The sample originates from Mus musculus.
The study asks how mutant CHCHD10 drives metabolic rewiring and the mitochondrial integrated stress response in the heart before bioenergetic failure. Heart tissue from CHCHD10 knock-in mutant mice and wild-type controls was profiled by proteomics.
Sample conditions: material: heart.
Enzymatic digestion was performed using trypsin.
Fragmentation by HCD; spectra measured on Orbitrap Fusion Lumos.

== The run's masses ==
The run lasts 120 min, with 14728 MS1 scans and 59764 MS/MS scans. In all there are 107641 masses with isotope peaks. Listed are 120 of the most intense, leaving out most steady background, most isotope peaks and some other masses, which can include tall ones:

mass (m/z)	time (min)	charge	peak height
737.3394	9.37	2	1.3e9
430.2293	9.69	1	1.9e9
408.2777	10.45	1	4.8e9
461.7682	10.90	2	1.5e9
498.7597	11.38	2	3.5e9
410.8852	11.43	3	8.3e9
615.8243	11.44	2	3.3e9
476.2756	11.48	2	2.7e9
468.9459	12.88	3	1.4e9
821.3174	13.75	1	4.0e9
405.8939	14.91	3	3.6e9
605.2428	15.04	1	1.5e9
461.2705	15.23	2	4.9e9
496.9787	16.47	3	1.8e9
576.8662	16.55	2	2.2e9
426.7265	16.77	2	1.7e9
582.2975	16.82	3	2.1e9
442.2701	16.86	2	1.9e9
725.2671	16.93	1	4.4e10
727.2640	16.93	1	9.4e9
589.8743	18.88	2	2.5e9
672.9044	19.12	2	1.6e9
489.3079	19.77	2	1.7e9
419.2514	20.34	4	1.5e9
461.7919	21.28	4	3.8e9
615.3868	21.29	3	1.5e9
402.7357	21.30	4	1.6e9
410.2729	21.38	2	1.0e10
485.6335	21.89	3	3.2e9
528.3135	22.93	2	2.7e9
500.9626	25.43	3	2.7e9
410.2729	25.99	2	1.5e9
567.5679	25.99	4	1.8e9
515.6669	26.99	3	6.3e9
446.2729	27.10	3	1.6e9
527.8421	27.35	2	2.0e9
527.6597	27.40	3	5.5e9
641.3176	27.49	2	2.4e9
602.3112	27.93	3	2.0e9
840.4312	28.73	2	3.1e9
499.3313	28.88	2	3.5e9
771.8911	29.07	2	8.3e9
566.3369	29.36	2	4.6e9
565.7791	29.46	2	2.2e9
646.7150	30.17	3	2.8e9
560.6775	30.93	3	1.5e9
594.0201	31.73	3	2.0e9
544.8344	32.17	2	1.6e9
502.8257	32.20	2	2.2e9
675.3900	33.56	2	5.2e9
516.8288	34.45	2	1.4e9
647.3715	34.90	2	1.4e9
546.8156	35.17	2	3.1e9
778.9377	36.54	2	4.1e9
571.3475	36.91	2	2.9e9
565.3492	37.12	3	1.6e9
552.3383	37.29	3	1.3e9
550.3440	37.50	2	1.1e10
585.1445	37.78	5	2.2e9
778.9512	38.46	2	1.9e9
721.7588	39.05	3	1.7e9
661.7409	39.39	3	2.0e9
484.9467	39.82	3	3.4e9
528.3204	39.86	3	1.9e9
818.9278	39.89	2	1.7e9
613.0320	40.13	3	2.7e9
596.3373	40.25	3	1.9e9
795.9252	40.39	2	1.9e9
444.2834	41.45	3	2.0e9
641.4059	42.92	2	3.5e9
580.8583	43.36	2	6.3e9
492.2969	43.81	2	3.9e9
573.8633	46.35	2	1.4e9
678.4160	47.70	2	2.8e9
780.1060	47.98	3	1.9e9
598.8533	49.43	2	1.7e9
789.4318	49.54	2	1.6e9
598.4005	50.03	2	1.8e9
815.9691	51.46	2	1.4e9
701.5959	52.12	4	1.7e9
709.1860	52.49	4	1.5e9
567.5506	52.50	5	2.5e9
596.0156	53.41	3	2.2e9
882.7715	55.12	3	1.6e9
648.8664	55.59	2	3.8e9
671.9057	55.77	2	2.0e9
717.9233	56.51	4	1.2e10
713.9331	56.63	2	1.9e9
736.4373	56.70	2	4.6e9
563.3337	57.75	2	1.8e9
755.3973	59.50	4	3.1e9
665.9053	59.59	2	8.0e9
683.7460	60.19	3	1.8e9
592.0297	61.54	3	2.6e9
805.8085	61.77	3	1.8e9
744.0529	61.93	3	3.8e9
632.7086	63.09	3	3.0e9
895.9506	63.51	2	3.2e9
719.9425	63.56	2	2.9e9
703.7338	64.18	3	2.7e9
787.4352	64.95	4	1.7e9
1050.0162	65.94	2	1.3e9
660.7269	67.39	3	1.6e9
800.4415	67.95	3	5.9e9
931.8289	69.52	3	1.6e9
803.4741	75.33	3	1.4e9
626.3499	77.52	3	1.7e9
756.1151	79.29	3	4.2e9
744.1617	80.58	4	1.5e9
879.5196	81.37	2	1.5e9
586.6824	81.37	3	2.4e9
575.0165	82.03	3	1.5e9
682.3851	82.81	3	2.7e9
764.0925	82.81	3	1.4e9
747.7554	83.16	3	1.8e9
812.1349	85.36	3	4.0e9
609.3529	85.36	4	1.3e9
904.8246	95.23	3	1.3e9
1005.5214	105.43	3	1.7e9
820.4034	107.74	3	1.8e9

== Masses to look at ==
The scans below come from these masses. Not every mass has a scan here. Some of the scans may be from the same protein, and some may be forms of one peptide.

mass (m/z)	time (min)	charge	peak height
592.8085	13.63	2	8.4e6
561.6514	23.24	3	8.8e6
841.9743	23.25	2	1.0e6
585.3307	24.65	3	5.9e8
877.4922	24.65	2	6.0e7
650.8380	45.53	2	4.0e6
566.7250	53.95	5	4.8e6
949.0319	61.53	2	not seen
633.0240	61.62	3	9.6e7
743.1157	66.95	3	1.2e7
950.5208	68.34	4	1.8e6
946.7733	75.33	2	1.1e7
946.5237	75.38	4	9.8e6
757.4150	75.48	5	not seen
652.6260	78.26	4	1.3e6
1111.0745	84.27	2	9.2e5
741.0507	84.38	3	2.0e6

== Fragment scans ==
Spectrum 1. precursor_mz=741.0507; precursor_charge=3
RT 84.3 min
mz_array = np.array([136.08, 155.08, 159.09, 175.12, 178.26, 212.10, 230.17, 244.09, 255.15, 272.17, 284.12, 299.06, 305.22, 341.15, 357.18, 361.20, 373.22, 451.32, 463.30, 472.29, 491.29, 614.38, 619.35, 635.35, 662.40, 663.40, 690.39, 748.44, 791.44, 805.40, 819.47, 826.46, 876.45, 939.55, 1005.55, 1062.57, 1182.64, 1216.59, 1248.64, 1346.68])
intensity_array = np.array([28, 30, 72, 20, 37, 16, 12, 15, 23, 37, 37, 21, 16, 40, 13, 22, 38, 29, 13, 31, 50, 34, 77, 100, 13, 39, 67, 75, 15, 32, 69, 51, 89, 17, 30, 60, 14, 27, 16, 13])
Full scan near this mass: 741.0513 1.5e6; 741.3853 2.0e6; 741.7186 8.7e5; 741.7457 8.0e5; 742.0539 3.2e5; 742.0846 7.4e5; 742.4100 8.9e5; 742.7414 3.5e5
Fragment assignments:
175.12: y1+ +R
272.17: y2+ +P
373.22: y3+ +T
472.29: y4+ +V
635.35: y5+ +Y
748.44: y6+ +I
819.47: y7+ +A
1005.55: y8+ +W
1062.57: y9+ +G
1248.64: y11+ +GE
491.29: b1+ +(+304.21)-W
619.35: b2+ +Q
690.39: b3+ +A
876.45: b5+ +EG
1216.59: b9+
255.15: y2-NH3+
463.30: a1+
662.40: a3+
155.08: internal GP
212.10: internal GPG
244.09: internal GEG
284.12: internal EGP
341.15: internal EGPG
136.08: Y immonium
159.09: W immonium
305.22: tag ion
Leading candidate: (+304.21)-WQAEGPGEGWAIYVTPR
Confidence: very high
Source protein: Torsin-1A-interacting protein 1 (Tor1aip1, Q921T2)
Probably mixed in: (+304.21)-VTSAYLQDIENAYK(+304.21), 3+, precursor 741.75. Ions: y1+ 451.32, y2+ 614.38, b4+ 663.40, b5+ 826.46, b6+ 939.55, b8+ 1182.64

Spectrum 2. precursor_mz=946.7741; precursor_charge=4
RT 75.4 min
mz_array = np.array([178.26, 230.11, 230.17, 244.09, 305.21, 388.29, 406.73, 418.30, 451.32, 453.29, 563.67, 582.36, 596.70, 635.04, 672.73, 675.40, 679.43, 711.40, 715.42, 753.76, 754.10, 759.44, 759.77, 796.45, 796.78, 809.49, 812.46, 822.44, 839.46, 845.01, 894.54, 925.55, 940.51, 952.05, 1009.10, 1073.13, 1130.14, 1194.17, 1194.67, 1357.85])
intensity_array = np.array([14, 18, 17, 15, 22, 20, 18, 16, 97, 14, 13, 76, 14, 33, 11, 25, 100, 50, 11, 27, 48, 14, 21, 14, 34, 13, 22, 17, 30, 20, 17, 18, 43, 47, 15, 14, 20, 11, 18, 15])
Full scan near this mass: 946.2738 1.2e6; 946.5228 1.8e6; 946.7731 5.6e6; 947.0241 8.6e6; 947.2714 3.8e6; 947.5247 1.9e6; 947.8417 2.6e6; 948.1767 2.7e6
Fragment assignments:
451.32: y1+ +K(+304.21)
582.36: y2+ +M
711.40: y3+ +E
839.46: y4+ +Q
940.51: y5+ +T
418.30: b1+ +(+304.21)-L
675.40: b3+ +QE
812.46: b4+ +H
406.73: b4++
925.55: b5+ +L
1357.85: b6+ +K(+304.21)
679.43: b6++
453.29: b6+++
809.49: b8++ +PY
845.01: b9++ +A
563.67: b9+++
894.54: b10++ +V
596.70: b10+++
952.05: b11++ +D
635.04: b11+++
672.73: b12+++ +L
715.42: b13+++ +Q
1130.14: b14++ +D
753.76: b14+++
1194.17: b15++ +Q
796.45: b15+++
822.44: y4-NH3+
230.11: internal TQ
244.09: internal QD
305.21: tag ion
754.10: b14+++ iso1
796.78: b15+++ iso1
1194.67: b15++ iso1
Leading candidate: (+304.21)-LQEHLK(+304.21)PYAVDLQDQINTQTQEMK(+304.21) via the M+1 peak
Confidence: high
Source protein: Apolipoprotein A-IV (Apoa4, P06728)

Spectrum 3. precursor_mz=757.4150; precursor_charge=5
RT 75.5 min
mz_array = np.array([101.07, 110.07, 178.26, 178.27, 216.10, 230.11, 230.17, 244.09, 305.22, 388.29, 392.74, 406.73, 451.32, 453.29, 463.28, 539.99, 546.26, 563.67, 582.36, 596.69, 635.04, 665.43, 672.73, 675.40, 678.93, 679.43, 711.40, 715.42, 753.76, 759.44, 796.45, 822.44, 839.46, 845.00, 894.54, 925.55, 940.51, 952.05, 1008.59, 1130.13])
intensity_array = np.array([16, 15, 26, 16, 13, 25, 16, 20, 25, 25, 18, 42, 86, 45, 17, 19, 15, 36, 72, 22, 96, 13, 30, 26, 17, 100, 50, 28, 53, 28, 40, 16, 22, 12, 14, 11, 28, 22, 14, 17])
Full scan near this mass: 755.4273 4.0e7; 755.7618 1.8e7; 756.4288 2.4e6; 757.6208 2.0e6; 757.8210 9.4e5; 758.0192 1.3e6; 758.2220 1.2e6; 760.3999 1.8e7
Fragment assignments:
451.32: y1+ +K(+304.21)
582.36: y2+ +M
711.40: y3+ +E
839.46: y4+ +Q
940.51: y5+ +T
675.40: b3+ +(+304.21)-LQE
406.73: b4++ +H
925.55: b5+ +L
463.28: b5++
679.43: b6++ +K(+304.21)
453.29: b6+++
539.99: b8+++ +PY
845.00: b9++ +A
563.67: b9+++
894.54: b10++ +V
596.69: b10+++
952.05: b11++ +D
635.04: b11+++
1008.59: b12++ +L
672.73: b12+++
715.42: b13+++ +Q
1130.13: b14++ +D
753.76: b14+++
796.45: b15+++ +Q
822.44: y4-NH3+
216.10: internal NT
230.11: internal TQ
244.09: internal QD
546.26: internal PYAVD
101.07: Q immonium
110.07: H immonium
305.22: tag ion
Leading candidate: (+304.21)-LQEHLK(+304.21)PYAVDLQDQINTQTQEMK(+304.21)
Confidence: high
Source protein: Apolipoprotein A-IV (Apoa4, P06728)

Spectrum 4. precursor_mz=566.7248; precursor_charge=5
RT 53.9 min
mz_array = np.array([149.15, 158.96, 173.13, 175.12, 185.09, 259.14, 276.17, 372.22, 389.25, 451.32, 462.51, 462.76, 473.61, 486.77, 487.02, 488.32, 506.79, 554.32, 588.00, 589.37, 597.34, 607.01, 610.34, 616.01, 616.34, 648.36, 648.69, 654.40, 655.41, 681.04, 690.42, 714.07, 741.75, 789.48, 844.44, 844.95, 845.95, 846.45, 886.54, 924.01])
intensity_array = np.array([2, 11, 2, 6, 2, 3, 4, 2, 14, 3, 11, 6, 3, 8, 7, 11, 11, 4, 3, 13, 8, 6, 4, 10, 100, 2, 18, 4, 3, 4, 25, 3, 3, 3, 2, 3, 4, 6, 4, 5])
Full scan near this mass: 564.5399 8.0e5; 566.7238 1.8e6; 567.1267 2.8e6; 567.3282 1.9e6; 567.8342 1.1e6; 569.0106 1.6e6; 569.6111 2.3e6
Fragment assignments:
175.12: y1+ +R
276.17: y2+ +T
389.25: y3+ +L
488.32: y4+ +V
589.37: y5+ +T
690.42: y6+ +T
789.48: y7+ +V
886.54: y8+ +P
506.79: b3++ +(+304.21)-K(+304.21)C(+57.02)D
473.61: b6+++ +LHR
554.32: b8+++ +LE
597.34: b9+++ +E
924.01: b10++ +G
616.34: b10+++
648.69: b11+++ +P
681.04: b12+++ +P
714.07: b13+++ +V
259.14: y2-NH3+
372.22: y3-NH3+
Leading candidate: (+304.21)-K(+304.21)C(+57.02)DLHRLEEGPPVTTVLTR
Confidence: very high
Source protein: Pyruvate dehydrogenase E1 component subunit alpha, somatic form, mitochondrial (Pdha1, P35486)

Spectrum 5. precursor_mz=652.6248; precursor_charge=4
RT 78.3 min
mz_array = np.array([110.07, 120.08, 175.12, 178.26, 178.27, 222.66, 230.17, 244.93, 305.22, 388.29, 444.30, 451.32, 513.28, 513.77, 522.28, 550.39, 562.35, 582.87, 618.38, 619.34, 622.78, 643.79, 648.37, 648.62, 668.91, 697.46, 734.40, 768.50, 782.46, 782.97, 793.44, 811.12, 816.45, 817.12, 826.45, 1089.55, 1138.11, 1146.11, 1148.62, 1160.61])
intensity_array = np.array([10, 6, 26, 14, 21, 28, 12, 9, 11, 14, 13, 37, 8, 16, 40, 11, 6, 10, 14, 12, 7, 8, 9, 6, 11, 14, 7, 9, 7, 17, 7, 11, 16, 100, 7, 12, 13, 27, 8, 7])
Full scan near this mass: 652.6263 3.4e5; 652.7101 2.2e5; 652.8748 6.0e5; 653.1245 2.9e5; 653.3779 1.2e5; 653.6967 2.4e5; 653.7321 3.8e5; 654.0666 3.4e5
Fragment assignments:
175.12: y1+ +R
444.30: y3+ +LR
222.66: y3++
522.28: y8++
619.34: b3+ +(+304.21)-ANE
582.87: b5++ +LK(+304.21)
618.38: b6++ +A
668.91: b7++ +T
782.97: b9++ +ID
513.28: y8-H2O++
513.77: y8-NH3++
648.37: p-NH3++++
305.22: tag ion
648.62: p-NH3++++ iso1
Leading candidate: (+304.21)-ANELK(+304.21)ATIDQNLEDLRR
Confidence: high
Source protein: Apolipoprotein A-IV (Apoa4, P06728)

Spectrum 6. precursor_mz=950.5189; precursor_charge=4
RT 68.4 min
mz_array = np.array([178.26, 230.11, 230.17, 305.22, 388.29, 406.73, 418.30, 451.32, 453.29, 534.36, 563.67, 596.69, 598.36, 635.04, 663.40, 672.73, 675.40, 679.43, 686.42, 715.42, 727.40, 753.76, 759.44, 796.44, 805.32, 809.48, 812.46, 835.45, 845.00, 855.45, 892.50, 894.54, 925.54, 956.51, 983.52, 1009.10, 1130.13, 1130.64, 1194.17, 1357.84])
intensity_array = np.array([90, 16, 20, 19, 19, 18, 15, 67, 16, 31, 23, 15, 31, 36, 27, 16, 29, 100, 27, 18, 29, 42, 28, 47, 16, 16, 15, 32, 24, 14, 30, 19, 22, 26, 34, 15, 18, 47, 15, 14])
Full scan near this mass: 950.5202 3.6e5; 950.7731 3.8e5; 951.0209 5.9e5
Relative to scan 3, this peptide measures about 16.01 Da heavier. The peaks in common include scan 3's b10+++, b11+++, b12+++, b13+++, b14++, b14+++, b15+++ and y1+. Moved by the same mass: scan 3's y2+ to 598.36, y3+ to 727.40, y4+ to 855.45, y5+ to 956.51.
Fragment assignments:
451.32: y1+ +K(+304.21)
598.36: y2+ +M(+15.99)
727.40: y3+ +E
855.45: y4+ +Q
956.51: y5+ +T
418.30: b1+ +(+304.21)-L
675.40: b3+ +QE
812.46: b4+ +H
406.73: b4++
925.54: b5+ +L
1357.84: b6+ +K(+304.21)
679.43: b6++
453.29: b6+++
809.48: b8++ +PY
845.00: b9++ +A
563.67: b9+++
894.54: b10++ +V
596.69: b10+++
635.04: b11+++ +D
672.73: b12+++ +L
715.42: b13+++ +Q
1130.13: b14++ +D
753.76: b14+++
1194.17: b15++ +Q
796.44: b15+++
534.36: y2-CH4SO+
663.40: y3-CH4SO+
892.50: y5-CH4SO+
230.11: internal TQ
305.22: tag ion
1130.64: b14++ iso1
Leading candidate: (+304.21)-LQEHLK(+304.21)PYAVDLQDQINTQTQEM(+15.99)K(+304.21)
Confidence: very high
Source protein: Apolipoprotein A-IV (Apoa4, P06728)

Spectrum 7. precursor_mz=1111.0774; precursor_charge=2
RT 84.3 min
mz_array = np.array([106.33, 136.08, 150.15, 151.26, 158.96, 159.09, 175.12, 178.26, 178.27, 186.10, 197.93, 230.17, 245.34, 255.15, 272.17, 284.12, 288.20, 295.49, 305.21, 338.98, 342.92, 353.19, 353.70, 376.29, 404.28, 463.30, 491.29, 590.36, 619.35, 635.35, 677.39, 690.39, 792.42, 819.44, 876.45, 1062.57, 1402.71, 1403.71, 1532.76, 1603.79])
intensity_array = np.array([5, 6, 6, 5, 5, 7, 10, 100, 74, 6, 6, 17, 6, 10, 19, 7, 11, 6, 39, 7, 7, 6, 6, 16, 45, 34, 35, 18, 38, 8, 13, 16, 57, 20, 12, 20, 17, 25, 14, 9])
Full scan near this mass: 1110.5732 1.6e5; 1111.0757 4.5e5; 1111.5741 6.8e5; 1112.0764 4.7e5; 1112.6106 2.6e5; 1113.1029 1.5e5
The same neutral mass as scan 1, at another charge and at about the same time. Recurring here: that scan's b1+, b2+, b3+, b5+, y1+, y2+, y5+ and y9+.
Fragment assignments:
175.12: y1+ +R
272.17: y2+ +P
635.35: y5+ +YVT
1062.57: y9+
1402.71: y13+
491.29: b1+ +(+304.21)-W
619.35: b2+ +Q
690.39: b3+ +A
819.44: b4+ +E
876.45: b5+ +G
255.15: y2-NH3+
463.30: a1+
284.12: internal EGP
136.08: Y immonium
159.09: W immonium
305.21: tag ion
1403.71: y13+ iso1
Leading candidate: (+304.21)-WQAEGPGEGWAIYVTPR
Confidence: very high
Source protein: Torsin-1A-interacting protein 1 (Tor1aip1, Q921T2)

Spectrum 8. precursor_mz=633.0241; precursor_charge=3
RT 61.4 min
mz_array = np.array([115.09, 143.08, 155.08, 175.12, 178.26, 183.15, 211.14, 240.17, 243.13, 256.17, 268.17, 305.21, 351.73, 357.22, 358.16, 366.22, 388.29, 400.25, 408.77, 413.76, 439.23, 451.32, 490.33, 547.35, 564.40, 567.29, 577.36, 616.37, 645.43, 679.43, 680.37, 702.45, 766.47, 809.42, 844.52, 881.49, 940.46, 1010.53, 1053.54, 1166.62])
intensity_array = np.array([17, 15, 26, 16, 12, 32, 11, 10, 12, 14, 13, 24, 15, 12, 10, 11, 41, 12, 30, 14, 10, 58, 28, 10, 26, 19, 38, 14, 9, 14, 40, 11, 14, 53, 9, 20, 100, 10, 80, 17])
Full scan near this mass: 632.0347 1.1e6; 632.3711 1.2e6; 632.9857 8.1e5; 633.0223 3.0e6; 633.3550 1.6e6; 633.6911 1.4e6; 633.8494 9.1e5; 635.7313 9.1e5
Fragment assignments:
175.12: y1+ +R
439.23: y3+ +TY
567.29: y4+ +Q
680.37: y5+ +L
809.42: y6+ +E
940.46: y7+ +M
1053.54: y8+ +L
1166.62: y9+ +I
577.36: b3+ +SGK(+304.21)
366.22: b5++ +GP
844.52: b6+ +I
616.37: b4-H2O+
357.22: b5-H2O++
413.76: b6-H2O++
155.08: internal GP
183.15: internal PI-CO
211.14: internal PI
243.13: internal EL
268.17: internal GPI
490.33: internal GK(+304.21)
547.35: internal GK(+304.21)G
305.21: tag ion
Leading candidate: SGK(+304.21)GPILMELQTYR
Confidence: very high
Source protein: Pyruvate dehydrogenase E1 component subunit alpha, somatic form, mitochondrial (Pdha1, P35486)

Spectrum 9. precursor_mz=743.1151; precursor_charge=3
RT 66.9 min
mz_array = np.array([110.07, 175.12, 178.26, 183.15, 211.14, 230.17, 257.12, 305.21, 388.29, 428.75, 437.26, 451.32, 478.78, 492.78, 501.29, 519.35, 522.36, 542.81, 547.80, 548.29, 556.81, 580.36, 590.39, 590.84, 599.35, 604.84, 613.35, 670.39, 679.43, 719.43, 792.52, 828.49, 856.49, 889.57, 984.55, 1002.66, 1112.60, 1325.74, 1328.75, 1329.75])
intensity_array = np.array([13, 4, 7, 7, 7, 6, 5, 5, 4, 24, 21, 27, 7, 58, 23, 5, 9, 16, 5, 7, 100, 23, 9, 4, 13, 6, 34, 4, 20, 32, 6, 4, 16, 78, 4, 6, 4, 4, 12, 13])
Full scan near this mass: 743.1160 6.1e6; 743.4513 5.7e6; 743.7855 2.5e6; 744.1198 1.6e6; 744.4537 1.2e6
Fragment assignments:
451.32: y1+ +K(+304.21)
580.36: y2+ +E
679.43: y3+ +V
792.52: y4+ +L
889.57: y5+ +P
1002.66: y6+ +I
519.35: b2+ +(+304.21)-TL
590.39: b3+ +A
719.43: b4+ +E
856.49: b5+ +H
428.75: b5++
984.55: b6+ +Q
492.78: b6++
1112.60: b7+ +Q
556.81: b7++
613.35: b8++ +L
547.80: b7-H2O++
548.29: b7-NH3++
604.84: b8-NH3++
828.49: a5+
183.15: internal IP-CO
211.14: internal IP
257.12: internal QQ
110.07: H immonium
305.21: tag ion
Leading candidate: (+304.21)-TLAEHQQLIPLVEK(+304.21)
Confidence: very high
Source protein: Ubiquitin carboxyl-terminal hydrolase isozyme L5 (Uchl5, Q9WUP7)

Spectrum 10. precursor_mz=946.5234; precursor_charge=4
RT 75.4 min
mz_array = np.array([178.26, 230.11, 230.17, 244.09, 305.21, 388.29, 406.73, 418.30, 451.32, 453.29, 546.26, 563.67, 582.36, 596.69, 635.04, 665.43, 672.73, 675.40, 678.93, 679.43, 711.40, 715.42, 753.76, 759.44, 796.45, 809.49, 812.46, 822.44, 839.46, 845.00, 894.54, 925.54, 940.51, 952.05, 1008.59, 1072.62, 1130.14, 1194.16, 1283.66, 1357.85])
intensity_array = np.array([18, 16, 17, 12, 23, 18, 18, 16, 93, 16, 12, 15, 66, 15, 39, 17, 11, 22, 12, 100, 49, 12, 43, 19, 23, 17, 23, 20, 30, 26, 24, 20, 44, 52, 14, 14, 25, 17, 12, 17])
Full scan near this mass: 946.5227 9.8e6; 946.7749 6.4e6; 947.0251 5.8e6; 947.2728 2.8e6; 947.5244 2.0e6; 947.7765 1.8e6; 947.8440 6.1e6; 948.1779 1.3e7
Same neutral mass as scan 3, in a different charge state and at about the same time. Recurring here: that scan's b14++, b14+++, b15+++, y1+, y2+, y3+, y4+ and y5+.
Fragment assignments:
451.32: y1+ +K(+304.21)
582.36: y2+ +M
711.40: y3+ +E
839.46: y4+ +Q
940.51: y5+ +T
1283.66: y8+ +NTQ
418.30: b1+ +(+304.21)-L
675.40: b3+ +QE
812.46: b4+ +H
406.73: b4++
925.54: b5+ +L
1357.85: b6+ +K(+304.21)
679.43: b6++
453.29: b6+++
809.49: b8++ +PY
845.00: b9++ +A
563.67: b9+++
894.54: b10++ +V
596.69: b10+++
952.05: b11++ +D
635.04: b11+++
1008.59: b12++ +L
672.73: b12+++
1072.62: b13++ +Q
715.42: b13+++
1130.14: b14++ +D
753.76: b14+++
1194.16: b15++ +Q
796.45: b15+++
822.44: y4-NH3+
230.11: internal TQ
244.09: internal QD
546.26: internal PYAVD
305.21: tag ion
Leading candidate: (+304.21)-LQEHLK(+304.21)PYAVDLQDQINTQTQEMK(+304.21)
Confidence: very high
Source protein: Apolipoprotein A-IV (Apoa4, P06728)

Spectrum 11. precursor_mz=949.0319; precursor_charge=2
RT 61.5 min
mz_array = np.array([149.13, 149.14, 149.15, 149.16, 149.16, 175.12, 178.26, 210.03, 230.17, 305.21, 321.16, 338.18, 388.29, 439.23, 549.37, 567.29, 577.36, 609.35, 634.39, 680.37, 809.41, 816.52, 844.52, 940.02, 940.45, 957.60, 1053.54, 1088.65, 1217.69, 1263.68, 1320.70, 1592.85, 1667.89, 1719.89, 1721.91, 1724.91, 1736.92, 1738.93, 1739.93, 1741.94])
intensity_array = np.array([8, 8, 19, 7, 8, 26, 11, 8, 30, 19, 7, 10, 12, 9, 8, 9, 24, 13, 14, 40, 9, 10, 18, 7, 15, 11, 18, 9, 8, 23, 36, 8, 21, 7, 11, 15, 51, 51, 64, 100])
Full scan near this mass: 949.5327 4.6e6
The same neutral mass as scan 8, in a different charge state and at about the same time. Shared peaks include scan 8's b6+, y1+, y3+, y4+, y5+, y6+, y7+ and y8+.
Fragment assignments:
175.12: y1+ +R
338.18: y2+ +Y
439.23: y3+ +T
567.29: y4+ +Q
680.37: y5+ +L
809.41: y6+ +E
940.45: y7+ +M
1053.54: y8+ +L
1263.68: y10+ +PI
1320.70: y11+ +G
577.36: b3+ +SGK(+304.21)
634.39: b4+ +G
844.52: b6+ +PI
957.60: b7+ +L
1088.65: b8+ +M
1217.69: b9+ +E
609.35: b9++
321.16: y2-NH3+
549.37: a3+
816.52: a6+
940.02: p-H2O++
305.21: tag ion
Leading candidate: SGK(+304.21)GPILMELQTYR
Confidence: very high
Source protein: Pyruvate dehydrogenase E1 component subunit alpha, somatic form, mitochondrial (Pdha1, P35486)

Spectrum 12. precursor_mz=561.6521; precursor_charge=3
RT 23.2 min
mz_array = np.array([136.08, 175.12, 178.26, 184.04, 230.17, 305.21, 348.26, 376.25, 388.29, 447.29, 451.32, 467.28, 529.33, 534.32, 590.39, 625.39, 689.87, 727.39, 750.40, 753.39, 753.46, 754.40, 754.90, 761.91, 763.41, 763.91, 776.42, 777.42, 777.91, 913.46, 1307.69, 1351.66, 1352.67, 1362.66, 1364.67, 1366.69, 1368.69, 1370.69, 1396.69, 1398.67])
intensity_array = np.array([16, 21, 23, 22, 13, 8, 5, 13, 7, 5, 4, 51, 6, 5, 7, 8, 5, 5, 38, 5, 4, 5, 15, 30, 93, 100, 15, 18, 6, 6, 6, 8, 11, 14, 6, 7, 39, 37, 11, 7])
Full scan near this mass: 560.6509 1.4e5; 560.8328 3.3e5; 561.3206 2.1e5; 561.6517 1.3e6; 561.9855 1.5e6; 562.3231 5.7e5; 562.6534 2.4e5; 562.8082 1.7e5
Fragment assignments:
175.12: y1+ +R
467.28: y4++ +YYK(+304.21)
1307.69: y8+
376.25: b1+ +(+304.21)-A
447.29: b2+ +A
534.32: b3+ +S
750.40: b5+ +TD
913.46: b6+ +Y
590.39: y2-NH3+
753.46: y3-NH3+
348.26: a1+
136.08: Y immonium
305.21: tag ion
Leading candidate: (+304.21)-AASTDYYK(+304.21)R
Confidence: very high
Source protein: Pyruvate dehydrogenase E1 component subunit alpha, somatic form, mitochondrial (Pdha1, P35486)

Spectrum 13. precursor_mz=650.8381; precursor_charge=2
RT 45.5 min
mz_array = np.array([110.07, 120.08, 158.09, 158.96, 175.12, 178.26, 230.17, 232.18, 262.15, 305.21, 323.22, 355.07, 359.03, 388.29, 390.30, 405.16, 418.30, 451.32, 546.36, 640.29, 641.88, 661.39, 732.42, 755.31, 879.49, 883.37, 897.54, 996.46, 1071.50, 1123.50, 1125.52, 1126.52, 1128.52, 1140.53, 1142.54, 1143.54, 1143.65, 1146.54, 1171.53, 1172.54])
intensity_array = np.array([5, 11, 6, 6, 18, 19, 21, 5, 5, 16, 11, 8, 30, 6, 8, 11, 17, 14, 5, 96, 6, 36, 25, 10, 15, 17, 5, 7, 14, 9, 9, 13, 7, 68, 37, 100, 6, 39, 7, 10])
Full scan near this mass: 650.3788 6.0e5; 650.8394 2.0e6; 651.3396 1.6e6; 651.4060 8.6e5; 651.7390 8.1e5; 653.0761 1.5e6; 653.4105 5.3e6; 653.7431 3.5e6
Fragment assignments:
175.12: y1+ +R
262.15: y2+ +S
640.29: y5+ +AFC(+57.02)
755.31: y6+ +D
883.37: y7+ +Q
418.30: b1+ +(+304.21)-L
546.36: b2+ +Q
661.39: b3+ +D
732.42: b4+ +A
879.49: b5+ +F
158.09: y1-NH3+
405.16: y3-NH3+
390.30: a1+
120.08: F immonium
305.21: tag ion
Leading candidate: (+304.21)-LQDAFC(+57.02)SR
Confidence: very high
Source protein: Tether containing UBX domain for GLUT4 (Aspscr1, Q8VBT9)

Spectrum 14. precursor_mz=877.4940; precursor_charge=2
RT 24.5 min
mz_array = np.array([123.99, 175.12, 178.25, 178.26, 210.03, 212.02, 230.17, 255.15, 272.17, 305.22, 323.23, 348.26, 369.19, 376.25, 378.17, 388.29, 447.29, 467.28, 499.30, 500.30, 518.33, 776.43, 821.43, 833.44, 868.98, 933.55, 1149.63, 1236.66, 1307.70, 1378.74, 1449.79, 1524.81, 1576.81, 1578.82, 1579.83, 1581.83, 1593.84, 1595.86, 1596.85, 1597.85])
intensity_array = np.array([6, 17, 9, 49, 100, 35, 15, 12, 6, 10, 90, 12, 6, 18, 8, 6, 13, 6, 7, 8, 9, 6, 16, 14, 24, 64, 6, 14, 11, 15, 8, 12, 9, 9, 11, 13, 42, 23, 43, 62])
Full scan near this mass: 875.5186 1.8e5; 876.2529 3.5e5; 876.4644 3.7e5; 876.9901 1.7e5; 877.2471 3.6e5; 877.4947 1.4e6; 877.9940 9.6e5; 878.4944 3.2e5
Relative to scan 12, this peptide measures about 71.04 Da heavier. Shared peaks include that scan's b1+, b2+, y1+ and y8+. Shifted by that mass: that scan's b5+ to 821.43 (b6+ here).
Fragment assignments:
175.12: y1+ +R
933.55: y4+ +YYK(+304.21)
1149.63: y6+ +TD
1236.66: y7+ +S
1307.70: y8+ +A
1378.74: y9+ +A
376.25: b1+ +(+304.21)-A
447.29: b2+ +A
518.33: b3+ +A
821.43: b6+ +STD
348.26: a1+
868.98: p-NH3++
305.22: tag ion
Leading candidate: (+304.21)-AAASTDYYK(+304.21)R
Confidence: very high
Source protein: Pyruvate dehydrogenase E1 component subunit alpha, somatic form, mitochondrial (Pdha1, P35486)

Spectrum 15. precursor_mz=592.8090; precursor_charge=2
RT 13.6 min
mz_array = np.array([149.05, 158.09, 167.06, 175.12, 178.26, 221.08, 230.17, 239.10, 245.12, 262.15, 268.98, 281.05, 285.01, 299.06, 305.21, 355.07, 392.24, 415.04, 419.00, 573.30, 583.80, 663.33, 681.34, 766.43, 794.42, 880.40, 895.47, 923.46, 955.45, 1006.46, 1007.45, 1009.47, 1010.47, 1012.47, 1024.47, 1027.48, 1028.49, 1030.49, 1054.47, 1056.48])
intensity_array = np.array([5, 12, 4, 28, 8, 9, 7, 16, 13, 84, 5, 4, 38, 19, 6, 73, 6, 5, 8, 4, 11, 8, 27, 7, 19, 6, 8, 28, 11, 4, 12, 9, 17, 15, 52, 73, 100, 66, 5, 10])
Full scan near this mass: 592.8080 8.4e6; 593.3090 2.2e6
Fragment assignments:
175.12: y1+ +R
262.15: y2+ +S
392.24: b1+ +(+304.21)-S
681.34: b4+ +SDS
794.42: b5+ +L
923.46: b6+ +E
158.09: y1-NH3+
245.12: y2-NH3+
573.30: y5-H2O+
663.33: b4-H2O+
766.43: a5+
895.47: a6+
583.80: p-H2O++
305.21: tag ion
Leading candidate: (+304.21)-SSDSLESR
Confidence: very high
Source protein: Torsin-1A-interacting protein 1 (Tor1aip1, Q921T2)

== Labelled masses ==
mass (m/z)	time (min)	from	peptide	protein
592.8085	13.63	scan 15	(+304.21)-SSDSLESR	Tor1aip1
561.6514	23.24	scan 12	(+304.21)-AASTDYYK(+304.21)R	Pdha1
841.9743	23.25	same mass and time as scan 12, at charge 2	(+304.21)-AASTDYYK(+304.21)R	Pdha1
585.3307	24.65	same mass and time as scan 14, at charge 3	(+304.21)-AAASTDYYK(+304.21)R	Pdha1
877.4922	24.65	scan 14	(+304.21)-AAASTDYYK(+304.21)R	Pdha1
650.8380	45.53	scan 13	(+304.21)-LQDAFC(+57.02)SR	Aspscr1
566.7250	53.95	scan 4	(+304.21)-K(+304.21)C(+57.02)DLHRLEEGPPVTTVLTR	Pdha1
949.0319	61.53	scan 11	SGK(+304.21)GPILMELQTYR	Pdha1
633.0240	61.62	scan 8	SGK(+304.21)GPILMELQTYR	Pdha1
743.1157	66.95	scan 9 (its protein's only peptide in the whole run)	(+304.21)-TLAEHQQLIPLVEK(+304.21)	Uchl5 (rests on one peptide)
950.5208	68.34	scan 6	(+304.21)-LQEHLK(+304.21)PYAVDLQDQINTQTQEM(+15.99)K(+304.21)	Apoa4
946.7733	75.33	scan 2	(+304.21)-LQEHLK(+304.21)PYAVDLQDQINTQTQEMK(+304.21) via the M+1 peak	Apoa4
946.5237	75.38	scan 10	(+304.21)-LQEHLK(+304.21)PYAVDLQDQINTQTQEMK(+304.21)	Apoa4
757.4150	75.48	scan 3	(+304.21)-LQEHLK(+304.21)PYAVDLQDQINTQTQEMK(+304.21)	Apoa4
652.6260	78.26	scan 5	(+304.21)-ANELK(+304.21)ATIDQNLEDLRR	Apoa4
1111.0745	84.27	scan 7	(+304.21)-WQAEGPGEGWAIYVTPR	Tor1aip1
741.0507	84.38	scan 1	(+304.21)-WQAEGPGEGWAIYVTPR	Tor1aip1

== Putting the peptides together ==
- Scans 1, 7 and 15: 2 peptides of Torsin-1A-interacting protein 1 (Tor1aip1, Q921T2). These scans cover residues 6-22 and 252-259 of its 595 residues.
- Scans 2, 3, 5, 6 and 10: 2 peptides of Apolipoprotein A-IV (Apoa4, P06728). These scans cover residues 131-154 and 205-221 of its 395 residues.
- Scans 4, 8, 11, 12 and 14: 4 peptides of Pyruvate dehydrogenase E1 component subunit alpha, somatic form, mitochondrial (Pdha1, P35486). These scans cover residues 40-58, 236-245 and 275-288 of its 390 residues.